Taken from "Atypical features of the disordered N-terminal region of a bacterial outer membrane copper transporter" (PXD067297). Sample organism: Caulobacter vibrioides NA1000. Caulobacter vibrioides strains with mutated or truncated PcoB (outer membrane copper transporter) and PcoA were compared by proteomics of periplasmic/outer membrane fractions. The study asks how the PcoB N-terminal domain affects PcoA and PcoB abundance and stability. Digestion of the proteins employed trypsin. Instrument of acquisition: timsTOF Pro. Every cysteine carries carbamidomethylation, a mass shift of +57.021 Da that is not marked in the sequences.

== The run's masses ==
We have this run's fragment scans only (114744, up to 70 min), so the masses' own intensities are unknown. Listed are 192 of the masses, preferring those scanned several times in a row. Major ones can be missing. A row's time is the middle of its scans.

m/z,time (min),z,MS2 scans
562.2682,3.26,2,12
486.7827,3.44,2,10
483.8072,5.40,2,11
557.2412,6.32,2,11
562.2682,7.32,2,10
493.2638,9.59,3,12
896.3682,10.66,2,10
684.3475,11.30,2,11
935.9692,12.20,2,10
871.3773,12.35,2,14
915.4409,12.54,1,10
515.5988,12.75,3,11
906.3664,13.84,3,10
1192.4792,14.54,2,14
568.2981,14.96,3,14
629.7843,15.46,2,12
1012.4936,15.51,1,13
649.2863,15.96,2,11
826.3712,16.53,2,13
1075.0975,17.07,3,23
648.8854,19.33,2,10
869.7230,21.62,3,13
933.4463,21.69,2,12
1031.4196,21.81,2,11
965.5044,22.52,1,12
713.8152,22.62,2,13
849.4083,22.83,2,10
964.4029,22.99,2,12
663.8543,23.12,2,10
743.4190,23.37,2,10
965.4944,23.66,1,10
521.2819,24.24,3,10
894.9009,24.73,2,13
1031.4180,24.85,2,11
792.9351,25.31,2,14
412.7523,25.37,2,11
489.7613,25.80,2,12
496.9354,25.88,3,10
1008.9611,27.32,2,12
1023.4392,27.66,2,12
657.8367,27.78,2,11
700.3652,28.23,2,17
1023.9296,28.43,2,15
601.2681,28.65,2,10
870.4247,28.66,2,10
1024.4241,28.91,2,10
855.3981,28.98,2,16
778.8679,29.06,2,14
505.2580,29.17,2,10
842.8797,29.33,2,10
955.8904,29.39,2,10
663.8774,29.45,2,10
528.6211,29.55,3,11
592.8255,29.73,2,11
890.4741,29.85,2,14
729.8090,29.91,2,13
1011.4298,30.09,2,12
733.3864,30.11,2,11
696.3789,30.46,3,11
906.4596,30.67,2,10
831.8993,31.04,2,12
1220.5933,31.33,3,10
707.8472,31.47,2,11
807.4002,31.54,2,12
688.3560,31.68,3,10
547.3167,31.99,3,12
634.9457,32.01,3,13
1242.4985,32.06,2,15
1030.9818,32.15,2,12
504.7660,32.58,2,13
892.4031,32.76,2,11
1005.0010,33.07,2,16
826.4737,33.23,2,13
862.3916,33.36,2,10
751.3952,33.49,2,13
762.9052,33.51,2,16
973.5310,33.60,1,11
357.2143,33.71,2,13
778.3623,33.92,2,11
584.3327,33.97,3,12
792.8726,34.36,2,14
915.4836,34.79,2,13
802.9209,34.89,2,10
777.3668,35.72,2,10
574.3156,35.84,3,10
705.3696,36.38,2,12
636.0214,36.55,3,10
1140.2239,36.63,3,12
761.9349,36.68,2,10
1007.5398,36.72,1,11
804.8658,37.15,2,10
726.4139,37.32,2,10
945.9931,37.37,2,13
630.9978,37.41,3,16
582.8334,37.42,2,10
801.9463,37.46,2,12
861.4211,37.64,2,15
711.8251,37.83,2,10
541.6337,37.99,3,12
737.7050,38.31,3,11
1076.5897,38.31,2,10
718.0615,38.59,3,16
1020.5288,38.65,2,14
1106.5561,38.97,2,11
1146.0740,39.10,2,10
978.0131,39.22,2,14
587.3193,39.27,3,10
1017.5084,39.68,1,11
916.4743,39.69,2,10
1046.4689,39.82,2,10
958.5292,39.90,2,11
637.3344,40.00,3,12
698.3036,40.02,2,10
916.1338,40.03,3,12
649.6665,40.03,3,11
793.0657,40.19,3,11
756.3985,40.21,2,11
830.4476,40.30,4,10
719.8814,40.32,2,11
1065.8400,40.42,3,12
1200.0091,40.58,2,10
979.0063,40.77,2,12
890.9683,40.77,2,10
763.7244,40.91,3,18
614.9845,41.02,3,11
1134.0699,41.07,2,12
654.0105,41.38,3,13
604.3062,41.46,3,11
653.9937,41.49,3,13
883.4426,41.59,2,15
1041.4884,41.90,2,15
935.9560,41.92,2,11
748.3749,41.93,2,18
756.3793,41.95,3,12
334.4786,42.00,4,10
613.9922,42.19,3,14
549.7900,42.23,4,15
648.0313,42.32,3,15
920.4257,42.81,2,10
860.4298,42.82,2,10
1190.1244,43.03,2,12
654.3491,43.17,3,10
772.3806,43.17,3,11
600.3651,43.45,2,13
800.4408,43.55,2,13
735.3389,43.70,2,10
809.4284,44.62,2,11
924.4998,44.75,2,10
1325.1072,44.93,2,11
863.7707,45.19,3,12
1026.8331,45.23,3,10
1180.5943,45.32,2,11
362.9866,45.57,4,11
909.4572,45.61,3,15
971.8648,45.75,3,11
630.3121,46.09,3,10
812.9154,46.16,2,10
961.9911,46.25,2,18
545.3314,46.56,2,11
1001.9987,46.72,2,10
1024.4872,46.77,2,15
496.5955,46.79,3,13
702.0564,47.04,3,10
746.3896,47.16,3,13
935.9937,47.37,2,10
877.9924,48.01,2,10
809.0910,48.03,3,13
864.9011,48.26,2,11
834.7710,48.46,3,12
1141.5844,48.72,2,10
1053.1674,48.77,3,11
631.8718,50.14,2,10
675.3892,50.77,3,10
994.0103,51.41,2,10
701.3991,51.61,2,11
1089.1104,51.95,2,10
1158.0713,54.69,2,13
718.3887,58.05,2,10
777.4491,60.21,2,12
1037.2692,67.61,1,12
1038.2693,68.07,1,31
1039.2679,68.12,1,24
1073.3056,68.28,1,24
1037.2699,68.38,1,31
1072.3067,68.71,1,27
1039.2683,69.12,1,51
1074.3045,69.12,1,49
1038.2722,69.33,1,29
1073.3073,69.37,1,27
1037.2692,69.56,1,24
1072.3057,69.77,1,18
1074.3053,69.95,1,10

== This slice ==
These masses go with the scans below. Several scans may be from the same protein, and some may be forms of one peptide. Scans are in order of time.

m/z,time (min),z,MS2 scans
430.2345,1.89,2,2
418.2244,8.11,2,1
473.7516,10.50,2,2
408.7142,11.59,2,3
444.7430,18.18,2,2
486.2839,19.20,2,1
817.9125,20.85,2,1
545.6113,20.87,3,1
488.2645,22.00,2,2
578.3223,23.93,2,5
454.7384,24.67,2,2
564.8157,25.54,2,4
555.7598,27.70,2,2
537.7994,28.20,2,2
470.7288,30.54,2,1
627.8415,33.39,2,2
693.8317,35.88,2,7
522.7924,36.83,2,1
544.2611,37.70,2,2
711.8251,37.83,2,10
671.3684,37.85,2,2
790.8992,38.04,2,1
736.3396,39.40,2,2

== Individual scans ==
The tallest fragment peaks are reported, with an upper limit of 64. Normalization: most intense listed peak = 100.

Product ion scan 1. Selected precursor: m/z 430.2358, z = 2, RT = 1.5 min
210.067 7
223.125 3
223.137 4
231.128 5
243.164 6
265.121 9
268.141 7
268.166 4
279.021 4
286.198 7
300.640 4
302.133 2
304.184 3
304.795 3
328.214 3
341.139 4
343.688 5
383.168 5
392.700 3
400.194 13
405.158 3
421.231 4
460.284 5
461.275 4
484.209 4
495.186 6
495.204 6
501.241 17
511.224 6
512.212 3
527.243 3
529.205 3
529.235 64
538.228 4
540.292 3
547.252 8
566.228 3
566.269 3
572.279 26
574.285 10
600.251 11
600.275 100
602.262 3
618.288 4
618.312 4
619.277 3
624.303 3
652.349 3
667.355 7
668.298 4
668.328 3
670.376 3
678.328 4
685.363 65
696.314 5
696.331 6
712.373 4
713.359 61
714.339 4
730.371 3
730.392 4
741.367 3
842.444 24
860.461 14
Assignments:
b4^2+	265.121
b2-17	268.141
b5^2+	300.640
b3-17	383.168
b3	400.194
parent-18^2+	421.231
a4	501.241
b4-18	511.224
b4-17	512.212
b4	529.235
a5	572.279
b5	600.275
a6	685.363
b6-17	696.331
b6	713.359
Candidate sequences:
- QRDEALK: low, 60%

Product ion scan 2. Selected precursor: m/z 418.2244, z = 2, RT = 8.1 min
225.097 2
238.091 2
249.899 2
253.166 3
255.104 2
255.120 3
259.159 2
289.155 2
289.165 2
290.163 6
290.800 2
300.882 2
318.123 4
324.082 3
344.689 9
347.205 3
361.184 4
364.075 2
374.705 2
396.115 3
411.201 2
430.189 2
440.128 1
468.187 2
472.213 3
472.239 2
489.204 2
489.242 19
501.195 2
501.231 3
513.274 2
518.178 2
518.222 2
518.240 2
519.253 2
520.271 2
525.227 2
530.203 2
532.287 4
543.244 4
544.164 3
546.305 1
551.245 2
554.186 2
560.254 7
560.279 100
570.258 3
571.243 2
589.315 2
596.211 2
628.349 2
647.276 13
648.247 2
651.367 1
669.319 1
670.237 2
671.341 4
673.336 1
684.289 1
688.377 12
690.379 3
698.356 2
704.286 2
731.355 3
Assignments:
y6^2+	344.689
b3	347.205
y3	361.184
y4-17	472.213
y4	489.242
b5	546.305
y5	560.279
y6-17	671.341
y6	688.377
Candidate sequences:
- FKAQADR: very high, 99%

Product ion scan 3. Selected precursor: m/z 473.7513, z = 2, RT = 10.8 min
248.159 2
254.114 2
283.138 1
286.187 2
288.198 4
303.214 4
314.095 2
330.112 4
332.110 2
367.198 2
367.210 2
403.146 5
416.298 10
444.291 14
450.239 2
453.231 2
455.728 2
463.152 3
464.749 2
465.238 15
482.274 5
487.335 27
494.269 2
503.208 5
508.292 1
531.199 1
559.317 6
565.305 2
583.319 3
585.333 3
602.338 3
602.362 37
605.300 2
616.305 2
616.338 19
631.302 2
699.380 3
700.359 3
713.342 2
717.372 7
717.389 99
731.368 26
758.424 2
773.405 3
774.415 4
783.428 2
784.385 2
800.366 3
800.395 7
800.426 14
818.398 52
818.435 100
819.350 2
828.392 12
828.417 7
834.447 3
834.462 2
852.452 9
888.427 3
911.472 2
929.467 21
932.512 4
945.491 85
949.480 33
Assignments:
y2	288.198
y4	444.291
parent-18^2+	464.749
parent-17^2+	465.238
b5	503.208
y5	559.317
y6	616.338
y7	731.368
y8-18	800.395
y8	818.398
Candidate sequences:
- KSDGDGVLR: very high, 99%

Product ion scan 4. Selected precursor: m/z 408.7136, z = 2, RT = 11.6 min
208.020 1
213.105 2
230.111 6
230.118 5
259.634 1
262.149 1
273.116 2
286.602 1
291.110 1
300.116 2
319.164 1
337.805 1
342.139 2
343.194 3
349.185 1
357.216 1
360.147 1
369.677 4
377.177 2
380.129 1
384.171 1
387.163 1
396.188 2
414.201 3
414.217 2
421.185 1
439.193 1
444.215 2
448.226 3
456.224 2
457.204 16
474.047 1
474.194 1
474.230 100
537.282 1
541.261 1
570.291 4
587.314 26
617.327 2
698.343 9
Assignments:
b2	230.111
y2-17	273.116
internal PSD	300.116
b3	343.194
y6-18^2+	349.185
y3-17	360.147
y3	377.177
y4-18	456.224
y4-17	457.204
y4	474.230
y5-17	570.291
y5	587.314
y6-17	698.343
Candidate sequences:
- TQIPSDR: high, 95%

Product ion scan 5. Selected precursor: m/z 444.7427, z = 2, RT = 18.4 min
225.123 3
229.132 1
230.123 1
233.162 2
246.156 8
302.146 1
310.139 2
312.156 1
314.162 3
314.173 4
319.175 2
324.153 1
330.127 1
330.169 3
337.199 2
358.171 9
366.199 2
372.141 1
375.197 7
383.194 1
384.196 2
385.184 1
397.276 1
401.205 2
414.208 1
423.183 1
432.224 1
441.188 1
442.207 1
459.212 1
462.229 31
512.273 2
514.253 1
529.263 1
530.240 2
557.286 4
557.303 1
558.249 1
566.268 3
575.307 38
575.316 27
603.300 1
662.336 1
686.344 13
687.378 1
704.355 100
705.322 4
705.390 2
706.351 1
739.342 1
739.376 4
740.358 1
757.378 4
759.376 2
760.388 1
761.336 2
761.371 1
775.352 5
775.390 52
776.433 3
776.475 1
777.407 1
Assignments:
y2-17	229.132
y2	246.156
b3	314.173
y3-17	358.171
y3	375.197
y4	462.229
y5-18	557.303
y5	575.316
y6-18	686.344
y6	704.355
y7-18	757.378
y7	775.390
Candidate sequences:
- LAELSEAR: very high, 99%

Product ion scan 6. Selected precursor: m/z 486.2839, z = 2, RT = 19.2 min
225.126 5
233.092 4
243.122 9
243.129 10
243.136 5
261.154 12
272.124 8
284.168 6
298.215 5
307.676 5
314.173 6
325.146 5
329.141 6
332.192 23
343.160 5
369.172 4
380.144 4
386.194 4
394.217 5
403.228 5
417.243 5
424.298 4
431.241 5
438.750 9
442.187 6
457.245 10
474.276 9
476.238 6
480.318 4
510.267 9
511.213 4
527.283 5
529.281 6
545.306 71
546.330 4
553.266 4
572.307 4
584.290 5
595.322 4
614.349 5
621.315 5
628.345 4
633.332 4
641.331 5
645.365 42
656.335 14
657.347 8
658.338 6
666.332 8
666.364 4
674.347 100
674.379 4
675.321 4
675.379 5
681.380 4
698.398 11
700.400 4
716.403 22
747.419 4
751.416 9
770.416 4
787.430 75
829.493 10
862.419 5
Assignments:
y2	261.154
internal EAA	272.124
b3	298.215
internal IEA	314.173
y3	332.192
internal EAAA	343.160
y8^2+	394.217
y4	403.228
y5-17	457.245
y5	474.276
y6	545.306
y7-18	656.335
y7	674.347
y8-17	770.416
y8	787.430
Candidate sequences:
- AIIEAAAANK: high, 90%

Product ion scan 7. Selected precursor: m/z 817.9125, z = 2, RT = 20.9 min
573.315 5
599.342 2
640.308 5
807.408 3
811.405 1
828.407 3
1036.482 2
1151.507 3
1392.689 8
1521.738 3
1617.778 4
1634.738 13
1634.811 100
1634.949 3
Assignments:
y5	573.315
b5	599.342
y11^2+	640.308
y7	807.408
b7	828.407
y9	1036.482
y10	1151.507
y12	1392.689
y13	1521.738
parent	1634.811
Candidate sequences:
- LEIKDNDAYGNVQR: very high, 99%

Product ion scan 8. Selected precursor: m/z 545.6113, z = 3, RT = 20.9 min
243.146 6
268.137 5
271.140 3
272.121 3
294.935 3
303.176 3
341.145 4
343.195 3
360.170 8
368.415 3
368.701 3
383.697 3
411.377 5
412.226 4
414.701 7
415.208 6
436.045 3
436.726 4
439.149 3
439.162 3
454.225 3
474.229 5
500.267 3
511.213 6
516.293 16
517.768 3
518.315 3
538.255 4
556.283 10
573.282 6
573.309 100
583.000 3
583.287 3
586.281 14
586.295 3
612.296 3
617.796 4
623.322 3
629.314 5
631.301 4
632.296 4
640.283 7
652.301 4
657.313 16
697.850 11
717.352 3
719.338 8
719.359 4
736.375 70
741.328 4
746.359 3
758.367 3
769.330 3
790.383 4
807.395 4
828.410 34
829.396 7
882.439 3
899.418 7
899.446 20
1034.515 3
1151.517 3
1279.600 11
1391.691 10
Same neutral mass as scan 7, in a different charge state and at about the same time. Shared peaks include that scan's b7, y5 and y10.
Assignments:
internal GNV	271.140
y2	303.176
y6-17^2+	360.170
b7^2+	414.701
y4	516.293
y5-17	556.283
y5	573.309
y11-18^2+	631.301
y6-17	719.338
y6	736.375
y7-17	790.383
b7	828.410
b8	899.446
y10	1151.517
y11	1279.600
Candidate sequences:
- LEIKDNDAYGNVQR: very high, 99%

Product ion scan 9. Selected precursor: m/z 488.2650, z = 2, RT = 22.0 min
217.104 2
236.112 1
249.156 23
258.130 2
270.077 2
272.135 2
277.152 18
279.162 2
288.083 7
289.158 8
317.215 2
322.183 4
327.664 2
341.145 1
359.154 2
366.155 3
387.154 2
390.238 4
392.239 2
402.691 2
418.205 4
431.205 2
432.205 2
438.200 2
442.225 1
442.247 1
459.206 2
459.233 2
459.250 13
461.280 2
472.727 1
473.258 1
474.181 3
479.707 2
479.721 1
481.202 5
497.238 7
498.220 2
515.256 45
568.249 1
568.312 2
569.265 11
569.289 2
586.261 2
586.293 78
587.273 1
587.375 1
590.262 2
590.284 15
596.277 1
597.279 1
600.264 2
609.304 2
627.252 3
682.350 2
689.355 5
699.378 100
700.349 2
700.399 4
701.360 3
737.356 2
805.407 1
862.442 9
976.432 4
Assignments:
a2	249.156
y4^2+	258.130
y2-17	272.135
b2	277.152
y2	289.158
internal PEN	341.145
b3	390.238
y3	418.205
b4	461.280
y4-18	497.238
y4	515.256
y5-17	569.265
y5	586.293
y6-17	682.350
y6	699.378
y7	862.442
Candidate sequences:
- LYIAPENR: very high, 99%

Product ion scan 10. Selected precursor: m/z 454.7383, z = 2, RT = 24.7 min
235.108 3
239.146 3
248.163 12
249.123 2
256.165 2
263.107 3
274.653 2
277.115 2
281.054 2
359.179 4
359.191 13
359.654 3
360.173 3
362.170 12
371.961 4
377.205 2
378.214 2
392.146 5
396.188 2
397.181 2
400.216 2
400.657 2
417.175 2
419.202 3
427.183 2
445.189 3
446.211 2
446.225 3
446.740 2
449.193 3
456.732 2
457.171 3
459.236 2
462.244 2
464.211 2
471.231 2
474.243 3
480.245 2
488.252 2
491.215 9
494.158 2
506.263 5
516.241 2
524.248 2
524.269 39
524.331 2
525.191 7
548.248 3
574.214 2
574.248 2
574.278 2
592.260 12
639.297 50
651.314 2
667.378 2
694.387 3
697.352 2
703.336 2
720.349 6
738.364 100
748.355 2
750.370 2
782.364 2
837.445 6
Assignments:
y2	248.163
y3-18	359.191
y3-17	360.173
internal VDF	362.170
y3	377.205
internal DFE	392.146
parent-17^2+	446.225
internal VDFE	491.215
y4-18	506.263
y4	524.269
y5	639.297
y6-18	720.349
y6	738.364
y7	837.445
Candidate sequences:
- AVVDFETK: very high, 99%

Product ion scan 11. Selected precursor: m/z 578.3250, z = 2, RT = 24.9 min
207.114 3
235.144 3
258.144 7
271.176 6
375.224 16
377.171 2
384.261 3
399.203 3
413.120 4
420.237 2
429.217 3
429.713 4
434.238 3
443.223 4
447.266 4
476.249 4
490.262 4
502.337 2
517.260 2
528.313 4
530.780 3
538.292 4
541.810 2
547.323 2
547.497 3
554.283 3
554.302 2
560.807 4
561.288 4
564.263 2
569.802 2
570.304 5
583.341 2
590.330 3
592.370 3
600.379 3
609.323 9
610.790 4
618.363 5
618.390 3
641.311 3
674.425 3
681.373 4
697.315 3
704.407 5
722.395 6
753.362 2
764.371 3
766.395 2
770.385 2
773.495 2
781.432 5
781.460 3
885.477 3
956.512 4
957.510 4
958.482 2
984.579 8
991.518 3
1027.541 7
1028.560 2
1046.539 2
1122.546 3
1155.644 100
Assignments:
y2-18	258.144
b3	271.176
y3	375.224
b4	434.238
y4	538.292
b5	547.323
parent-17^2+	569.802
y5	609.323
b6	618.363
y6-18	704.407
y6	722.395
b7	781.432
y7	885.477
y8	956.512
y8 isotope	957.510
b9-18	991.518
y9	1027.541
parent	1155.644
Candidate sequences:
- KAAYLAYVEK: very high, 99%

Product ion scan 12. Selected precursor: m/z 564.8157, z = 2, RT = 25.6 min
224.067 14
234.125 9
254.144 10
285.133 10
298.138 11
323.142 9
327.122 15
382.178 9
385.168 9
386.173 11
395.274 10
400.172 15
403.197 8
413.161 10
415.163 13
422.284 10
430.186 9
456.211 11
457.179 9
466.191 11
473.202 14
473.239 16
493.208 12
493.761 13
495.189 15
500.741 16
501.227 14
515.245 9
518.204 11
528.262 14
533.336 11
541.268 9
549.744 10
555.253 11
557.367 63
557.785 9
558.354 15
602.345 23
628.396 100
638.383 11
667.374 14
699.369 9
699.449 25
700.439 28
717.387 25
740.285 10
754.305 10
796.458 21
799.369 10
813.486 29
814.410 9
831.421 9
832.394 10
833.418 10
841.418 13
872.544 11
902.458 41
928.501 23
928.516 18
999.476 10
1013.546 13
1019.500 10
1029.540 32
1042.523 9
Assignments:
b3-18	298.138
b4-17	413.161
b4	430.186
b5	501.227
y5	557.367
y6	628.396
y7	699.449
y8-17	796.458
y8	813.486
y9	928.516
y10	1029.540
Candidate sequences:
- VTDNAAPLLSK: very high, 99%

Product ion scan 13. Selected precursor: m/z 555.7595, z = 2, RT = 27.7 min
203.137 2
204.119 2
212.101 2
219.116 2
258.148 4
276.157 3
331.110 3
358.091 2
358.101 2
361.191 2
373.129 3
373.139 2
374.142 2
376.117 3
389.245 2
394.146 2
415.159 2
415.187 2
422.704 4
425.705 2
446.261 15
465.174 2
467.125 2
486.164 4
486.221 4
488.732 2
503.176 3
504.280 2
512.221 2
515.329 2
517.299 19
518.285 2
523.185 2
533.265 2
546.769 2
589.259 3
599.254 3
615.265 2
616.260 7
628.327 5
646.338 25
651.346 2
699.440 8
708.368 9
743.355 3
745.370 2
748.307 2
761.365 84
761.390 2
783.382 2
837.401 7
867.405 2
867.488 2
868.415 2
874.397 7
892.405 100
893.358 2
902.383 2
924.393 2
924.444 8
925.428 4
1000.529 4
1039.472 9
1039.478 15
Assignments:
b2	219.116
y2-18	258.148
y2	276.157
internal DEAG	373.139
internal MDE	376.117
y3	389.245
internal FMD	394.146
y4	446.261
b4	465.174
y5	517.299
internal FMDE	523.185
y6-18	628.327
y6	646.338
y7-18	743.355
y7	761.365
y8-18	874.397
y8	892.405
y9	1039.478
Candidate sequences:
- AFMDEAGIEK: very high, 99%
Likely also present: SVSEGFDTLR, 2+, precursor 555.77. Ions: y4 504.280, y5 651.346, y6 708.368, y8 924.444

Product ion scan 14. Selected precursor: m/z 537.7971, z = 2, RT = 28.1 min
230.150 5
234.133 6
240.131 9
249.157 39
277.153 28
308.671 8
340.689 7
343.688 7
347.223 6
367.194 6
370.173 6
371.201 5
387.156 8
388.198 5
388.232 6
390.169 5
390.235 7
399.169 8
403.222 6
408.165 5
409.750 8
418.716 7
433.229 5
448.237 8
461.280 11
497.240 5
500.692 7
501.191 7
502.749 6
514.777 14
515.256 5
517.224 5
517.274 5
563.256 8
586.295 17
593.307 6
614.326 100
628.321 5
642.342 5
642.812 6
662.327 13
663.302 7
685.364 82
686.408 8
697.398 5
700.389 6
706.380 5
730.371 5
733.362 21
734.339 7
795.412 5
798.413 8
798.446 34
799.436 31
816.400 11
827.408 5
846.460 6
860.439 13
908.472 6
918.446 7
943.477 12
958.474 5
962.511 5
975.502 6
Relative to scan 9, this peptide measures about 99.06 Da heavier. Shared peaks include that scan's b2, b3 and b4. Moved by the same mass: scan 9's y2 to 388.232 (y3 here), y3 to 517.274 (y4 here), y4 to 614.326 (y5 here), y5 to 685.364 (y6 here), y6 to 798.446 (y7 here).
Assignments:
a2	249.157
b2	277.153
y3-17	371.201
y3	388.232
b3	390.235
b4	461.280
y4	517.274
y5	614.326
y6	685.364
y7	798.446
Candidate sequences:
- LYIAPENRV: very high, 98%

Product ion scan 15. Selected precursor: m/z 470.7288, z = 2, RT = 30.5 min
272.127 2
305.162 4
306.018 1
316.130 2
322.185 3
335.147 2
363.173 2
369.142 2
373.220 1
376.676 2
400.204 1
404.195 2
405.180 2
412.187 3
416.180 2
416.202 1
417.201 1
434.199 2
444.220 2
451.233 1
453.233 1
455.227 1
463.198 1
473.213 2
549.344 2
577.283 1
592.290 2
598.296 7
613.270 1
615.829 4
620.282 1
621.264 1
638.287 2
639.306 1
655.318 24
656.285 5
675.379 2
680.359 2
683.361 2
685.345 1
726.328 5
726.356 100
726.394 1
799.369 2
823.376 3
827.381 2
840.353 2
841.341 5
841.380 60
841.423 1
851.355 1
Assignments:
y2-17	305.162
y2	322.185
y7-18^2+	412.187
y3-17	434.199
y3	451.233
y4	598.296
y5-17	638.287
y5	655.318
y6	726.356
y7-18	823.376
y7	841.380
Candidate sequences:
- VDAGFEFR: very high, 99%

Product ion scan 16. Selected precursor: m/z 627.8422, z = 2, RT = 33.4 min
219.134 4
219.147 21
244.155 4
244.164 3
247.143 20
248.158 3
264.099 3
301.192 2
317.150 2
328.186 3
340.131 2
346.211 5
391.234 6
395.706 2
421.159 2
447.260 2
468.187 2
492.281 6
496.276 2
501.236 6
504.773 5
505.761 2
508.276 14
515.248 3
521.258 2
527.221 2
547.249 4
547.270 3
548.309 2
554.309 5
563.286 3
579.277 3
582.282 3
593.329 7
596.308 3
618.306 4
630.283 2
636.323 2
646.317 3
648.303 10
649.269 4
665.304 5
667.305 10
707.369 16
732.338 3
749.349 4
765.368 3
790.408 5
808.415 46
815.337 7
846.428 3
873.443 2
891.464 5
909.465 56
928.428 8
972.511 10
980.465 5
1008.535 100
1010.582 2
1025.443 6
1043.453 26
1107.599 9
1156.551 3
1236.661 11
Assignments:
a2	219.147
y2	244.164
b2	247.143
b3	346.211
y3	391.234
y7-18^2+	395.706
b4	447.260
y4	492.281
y9^2+	504.773
b5	548.309
y10^2+	554.309
y5	593.329
y6	707.369
y7-18	790.408
y7	808.415
b8-18	846.428
y8-18	891.464
y8	909.465
y9	1008.535
y10	1107.599
Candidate sequences:
- FVVTTNTTFPK: very high, 99%
Likely also present: VIDLM[+15.9949]CPYTK, 2+, precursor 628.30. Ions: y2 248.158, b3 328.186, y4 508.276, y6 815.337, y7 928.428, y8 1043.453

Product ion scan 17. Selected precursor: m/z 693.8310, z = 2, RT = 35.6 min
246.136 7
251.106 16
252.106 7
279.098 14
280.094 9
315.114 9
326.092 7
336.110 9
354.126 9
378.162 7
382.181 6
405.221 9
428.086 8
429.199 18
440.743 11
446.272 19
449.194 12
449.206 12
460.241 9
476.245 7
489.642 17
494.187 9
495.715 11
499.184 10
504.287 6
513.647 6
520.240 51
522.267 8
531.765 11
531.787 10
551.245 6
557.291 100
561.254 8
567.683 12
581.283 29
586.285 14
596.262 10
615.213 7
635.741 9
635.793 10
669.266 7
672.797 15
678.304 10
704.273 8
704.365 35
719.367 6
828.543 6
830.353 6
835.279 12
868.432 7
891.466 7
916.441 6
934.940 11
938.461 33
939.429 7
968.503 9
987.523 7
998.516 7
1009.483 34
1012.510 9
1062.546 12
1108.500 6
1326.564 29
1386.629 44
Assignments:
a2	251.106
b2	279.098
b3	378.162
b4	449.206
y4	460.241
b5	520.240
y5	557.291
y6	704.365
y8	938.461
y9	1009.483
Candidate sequences:
- DYVAAYFPPESK: very high, 99%

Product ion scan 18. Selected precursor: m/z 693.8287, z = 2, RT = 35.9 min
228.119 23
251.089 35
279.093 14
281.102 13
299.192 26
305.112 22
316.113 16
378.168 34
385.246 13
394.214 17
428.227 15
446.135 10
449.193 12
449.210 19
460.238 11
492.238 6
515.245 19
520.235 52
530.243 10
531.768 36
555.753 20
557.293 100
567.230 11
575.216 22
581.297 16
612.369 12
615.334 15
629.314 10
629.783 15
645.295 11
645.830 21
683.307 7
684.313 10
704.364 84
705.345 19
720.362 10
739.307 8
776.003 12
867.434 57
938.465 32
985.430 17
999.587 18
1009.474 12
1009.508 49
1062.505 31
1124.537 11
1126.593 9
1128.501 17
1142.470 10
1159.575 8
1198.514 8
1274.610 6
Same precursor as scan 17 and at about the same time. Recurring here: scan 17's b2, b3, b4, b5, y4, y5, y6 and y8.
Assignments:
b2	279.093
b3	378.168
b4	449.210
y4	460.238
b5	520.235
y5	557.293
b6	683.307
y6	704.364
y7	867.434
y8	938.465
y9	1009.508
Candidate sequences:
- DYVAAYFPPESK: very high, 99%

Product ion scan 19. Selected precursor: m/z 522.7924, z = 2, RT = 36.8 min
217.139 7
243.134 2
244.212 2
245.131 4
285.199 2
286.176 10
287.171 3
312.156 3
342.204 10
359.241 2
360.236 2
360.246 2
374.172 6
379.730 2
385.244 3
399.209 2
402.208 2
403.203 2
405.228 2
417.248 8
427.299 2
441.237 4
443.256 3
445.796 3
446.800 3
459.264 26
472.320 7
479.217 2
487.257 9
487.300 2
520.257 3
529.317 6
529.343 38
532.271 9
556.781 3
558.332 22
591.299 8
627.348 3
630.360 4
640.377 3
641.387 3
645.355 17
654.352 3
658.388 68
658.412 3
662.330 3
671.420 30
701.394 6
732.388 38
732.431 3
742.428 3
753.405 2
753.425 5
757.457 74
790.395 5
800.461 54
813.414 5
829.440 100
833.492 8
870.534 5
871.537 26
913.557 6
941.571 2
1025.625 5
Assignments:
a2	217.139
b2	245.131
b3	374.172
y4	459.264
b4	487.257
y5	558.332
y6	671.420
b7-18	753.405
y7	800.461
y8	913.557
Candidate sequences:
- MLELVANVR: high, 90%
Likely also present: TAIVEGLALR, 2+, precursor 521.81. Ions: b3 286.176, y3 359.241, b4 385.244, y4 472.320, y5 529.343, y6 658.388, y7 757.457, y8 870.534, y9 941.571

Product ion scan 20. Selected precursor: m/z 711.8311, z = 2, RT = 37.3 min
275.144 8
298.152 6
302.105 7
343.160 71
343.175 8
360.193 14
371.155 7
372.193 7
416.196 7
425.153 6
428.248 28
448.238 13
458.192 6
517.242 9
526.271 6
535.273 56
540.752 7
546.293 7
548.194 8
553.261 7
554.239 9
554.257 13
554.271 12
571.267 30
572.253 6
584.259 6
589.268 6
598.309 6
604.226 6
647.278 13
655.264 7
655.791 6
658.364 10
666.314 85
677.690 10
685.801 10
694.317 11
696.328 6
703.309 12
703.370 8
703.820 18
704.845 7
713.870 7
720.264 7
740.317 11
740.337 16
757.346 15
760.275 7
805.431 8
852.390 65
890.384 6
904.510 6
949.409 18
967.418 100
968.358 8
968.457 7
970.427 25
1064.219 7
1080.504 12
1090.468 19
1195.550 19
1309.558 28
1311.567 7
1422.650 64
Assignments:
b3	343.160
y4	448.238
y5	535.273
y9^2+	540.752
b5-18	553.261
b5-17	554.239
b5	571.267
y10-17^2+	589.268
y6	666.314
parent-17^2+	703.309
b6-17	740.317
b6	757.346
y7	852.390
y8-18	949.409
y8	967.418
y9	1080.504
y11	1309.558
parent	1422.650
Candidate sequences:
- IDNLDWMSAETK: very high, 99%

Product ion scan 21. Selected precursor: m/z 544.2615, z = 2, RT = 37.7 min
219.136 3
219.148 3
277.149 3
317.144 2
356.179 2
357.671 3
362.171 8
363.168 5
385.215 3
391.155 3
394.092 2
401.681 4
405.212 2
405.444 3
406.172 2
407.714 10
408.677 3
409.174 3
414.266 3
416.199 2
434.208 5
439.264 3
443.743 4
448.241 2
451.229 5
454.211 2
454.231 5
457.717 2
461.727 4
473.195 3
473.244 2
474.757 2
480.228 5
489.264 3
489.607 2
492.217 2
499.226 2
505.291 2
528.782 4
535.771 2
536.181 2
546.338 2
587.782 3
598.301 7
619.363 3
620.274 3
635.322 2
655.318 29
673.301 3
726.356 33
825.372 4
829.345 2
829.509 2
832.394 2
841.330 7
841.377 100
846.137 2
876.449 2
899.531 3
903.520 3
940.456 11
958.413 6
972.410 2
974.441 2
Against scan 15, the neutral mass is about 147.07 Da heavier. Recurring here: that scan's y3, y4, y5, y6 and y7.
Assignments:
a2	219.148
b3	362.171
y3	451.229
y8-18^2+	461.727
y4	598.301
y5	655.318
y6	726.356
y7	841.377
y8	940.456
Candidate sequences:
- FVDAGFEFR: very high, 99%

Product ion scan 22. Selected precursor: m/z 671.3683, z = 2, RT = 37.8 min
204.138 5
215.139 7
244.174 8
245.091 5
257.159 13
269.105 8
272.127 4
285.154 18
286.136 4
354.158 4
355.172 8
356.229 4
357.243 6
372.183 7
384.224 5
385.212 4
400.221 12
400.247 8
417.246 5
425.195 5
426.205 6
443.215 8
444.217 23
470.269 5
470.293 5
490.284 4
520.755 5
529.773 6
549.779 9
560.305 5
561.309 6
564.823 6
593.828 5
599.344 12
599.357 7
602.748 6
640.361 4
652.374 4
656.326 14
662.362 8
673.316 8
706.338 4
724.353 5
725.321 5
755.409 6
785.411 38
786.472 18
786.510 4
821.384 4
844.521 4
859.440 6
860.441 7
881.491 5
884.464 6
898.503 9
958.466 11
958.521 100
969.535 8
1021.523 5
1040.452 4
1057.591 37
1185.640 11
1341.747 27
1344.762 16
Assignments:
y2	204.138
a4	257.159
internal VN[+0.9840]G	272.127
b4	285.154
y4-18	356.229
b5	384.224
y6	560.305
y12^2+	564.823
parent-18^2+	662.362
y8	786.472
y10	958.521
b12-18	1021.523
y11	1057.591
y13	1185.640
Candidate sequences:
- GVGAVN[+0.9840]GLLGEAVGK: very high, 98%

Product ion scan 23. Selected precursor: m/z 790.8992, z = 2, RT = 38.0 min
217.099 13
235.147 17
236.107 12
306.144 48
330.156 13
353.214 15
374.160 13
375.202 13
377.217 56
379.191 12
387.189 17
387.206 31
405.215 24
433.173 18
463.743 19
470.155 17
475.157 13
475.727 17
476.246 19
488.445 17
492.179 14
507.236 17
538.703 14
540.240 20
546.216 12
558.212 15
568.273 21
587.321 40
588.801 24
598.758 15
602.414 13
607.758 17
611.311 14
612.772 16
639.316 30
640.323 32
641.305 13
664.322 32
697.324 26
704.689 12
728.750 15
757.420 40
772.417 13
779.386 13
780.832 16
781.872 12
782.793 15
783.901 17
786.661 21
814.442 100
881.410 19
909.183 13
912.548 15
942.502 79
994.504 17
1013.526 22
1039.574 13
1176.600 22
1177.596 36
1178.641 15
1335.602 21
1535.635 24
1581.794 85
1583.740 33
Assignments:
b2-18	217.099
b3	306.144
a4	377.217
y3	387.206
b4	405.215
b5	568.273
y5	587.321
y12^2+	588.801
b6	639.316
y7	757.420
y8	814.442
b10	881.410
y10	942.502
b11	994.504
y11	1013.526
y12	1176.600
Candidate sequences:
- AYAVYAGAGGLSLPDR: high, 90%

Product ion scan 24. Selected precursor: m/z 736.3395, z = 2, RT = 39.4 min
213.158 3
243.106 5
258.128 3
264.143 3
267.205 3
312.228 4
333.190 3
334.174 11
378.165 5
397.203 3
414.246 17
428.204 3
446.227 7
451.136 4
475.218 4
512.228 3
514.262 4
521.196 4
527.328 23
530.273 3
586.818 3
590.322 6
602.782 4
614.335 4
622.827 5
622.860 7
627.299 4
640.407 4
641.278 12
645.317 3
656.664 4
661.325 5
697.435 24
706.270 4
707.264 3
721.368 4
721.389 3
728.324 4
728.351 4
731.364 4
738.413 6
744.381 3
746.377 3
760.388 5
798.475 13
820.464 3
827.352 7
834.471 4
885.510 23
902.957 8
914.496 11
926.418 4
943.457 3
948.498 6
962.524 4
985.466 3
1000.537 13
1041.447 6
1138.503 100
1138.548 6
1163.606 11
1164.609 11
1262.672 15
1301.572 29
Assignments:
b3	334.174
y3	397.203
internal YPDV	475.218
y4	512.228
b6-18	627.299
y5	641.278
b6	645.317
y6	827.352
y7	926.418
y8	1041.447
y9	1138.503
y10	1301.572
Candidate sequences:
- IGYPDVWEDYSK: very high, 99%

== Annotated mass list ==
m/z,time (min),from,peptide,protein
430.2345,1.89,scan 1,QRDEALK (uncertain),"Zinc metalloprotease (A0A0H3CCN8), if the peptide is right"
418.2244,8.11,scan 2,FKAQADR,Zinc metalloprotease (A0A0H3CCN8)
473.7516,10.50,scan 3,KSDGDGVLR,Zinc metalloprotease (A0A0H3CCN8)
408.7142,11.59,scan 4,TQIPSDR,Zinc metalloprotease (A0A0H3CCN8)
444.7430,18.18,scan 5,LAELSEAR,Zinc metalloprotease (A0A0H3CCN8)
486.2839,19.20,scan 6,AIIEAAAANK,Zinc metalloprotease (A0A0H3CCN8)
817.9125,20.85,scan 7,LEIKDNDAYGNVQR,Zinc metalloprotease (A0A0H3CCN8)
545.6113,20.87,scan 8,LEIKDNDAYGNVQR,Zinc metalloprotease (A0A0H3CCN8)
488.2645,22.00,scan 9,LYIAPENR,Zinc metalloprotease (A0A0H3CCN8)
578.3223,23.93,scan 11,KAAYLAYVEK,Zinc metalloprotease (A0A0H3CCN8)
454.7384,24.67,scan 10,AVVDFETK,Zinc metalloprotease (A0A0H3CCN8)
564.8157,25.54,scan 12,VTDNAAPLLSK,Zinc metalloprotease (A0A0H3CCN8)
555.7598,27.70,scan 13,AFMDEAGIEK,Zinc metalloprotease (A0A0H3CCN8)
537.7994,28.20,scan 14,LYIAPENRV,Zinc metalloprotease (A0A0H3CCN8)
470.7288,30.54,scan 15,VDAGFEFR,Zinc metalloprotease (A0A0H3CCN8)
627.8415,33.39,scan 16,FVVTTNTTFPK,Zinc metalloprotease (A0A0H3CCN8)
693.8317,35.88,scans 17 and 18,DYVAAYFPPESK,Zinc metalloprotease (A0A0H3CCN8)
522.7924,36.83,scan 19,MLELVANVR,Zinc metalloprotease (A0A0H3CCN8)
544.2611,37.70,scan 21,FVDAGFEFR,Zinc metalloprotease (A0A0H3CCN8)
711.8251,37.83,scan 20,IDNLDWMSAETK,Zinc metalloprotease (A0A0H3CCN8)
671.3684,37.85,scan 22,GVGAVN[+0.9840]GLLGEAVGK,Zinc metalloprotease (A0A0H3CCN8)
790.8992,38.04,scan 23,AYAVYAGAGGLSLPDR,Zinc metalloprotease (A0A0H3CCN8)
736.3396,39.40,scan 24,IGYPDVWEDYSK,Zinc metalloprotease (A0A0H3CCN8)

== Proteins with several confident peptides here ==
- Scans 2, 3, 4, 5, 6, 7, 8, 9, 10, 11, 12, 13, 14, 15, 16, 17, 18, 19, 20, 21, 22, 23 and 24: 21 peptides of Zinc metalloprotease (CCNA_03619, A0A0H3CCN8). These scans cover residues 92-98, 107-114, 117-126, 141-150, 201-216, 228-237, 253-260, 310-320, 341-351, 353-361, 378-404, 407-415, 422-433, 447-472, 555-563, 574-580 and 695-703 of its 706 residues. Scan 1 may belong here too.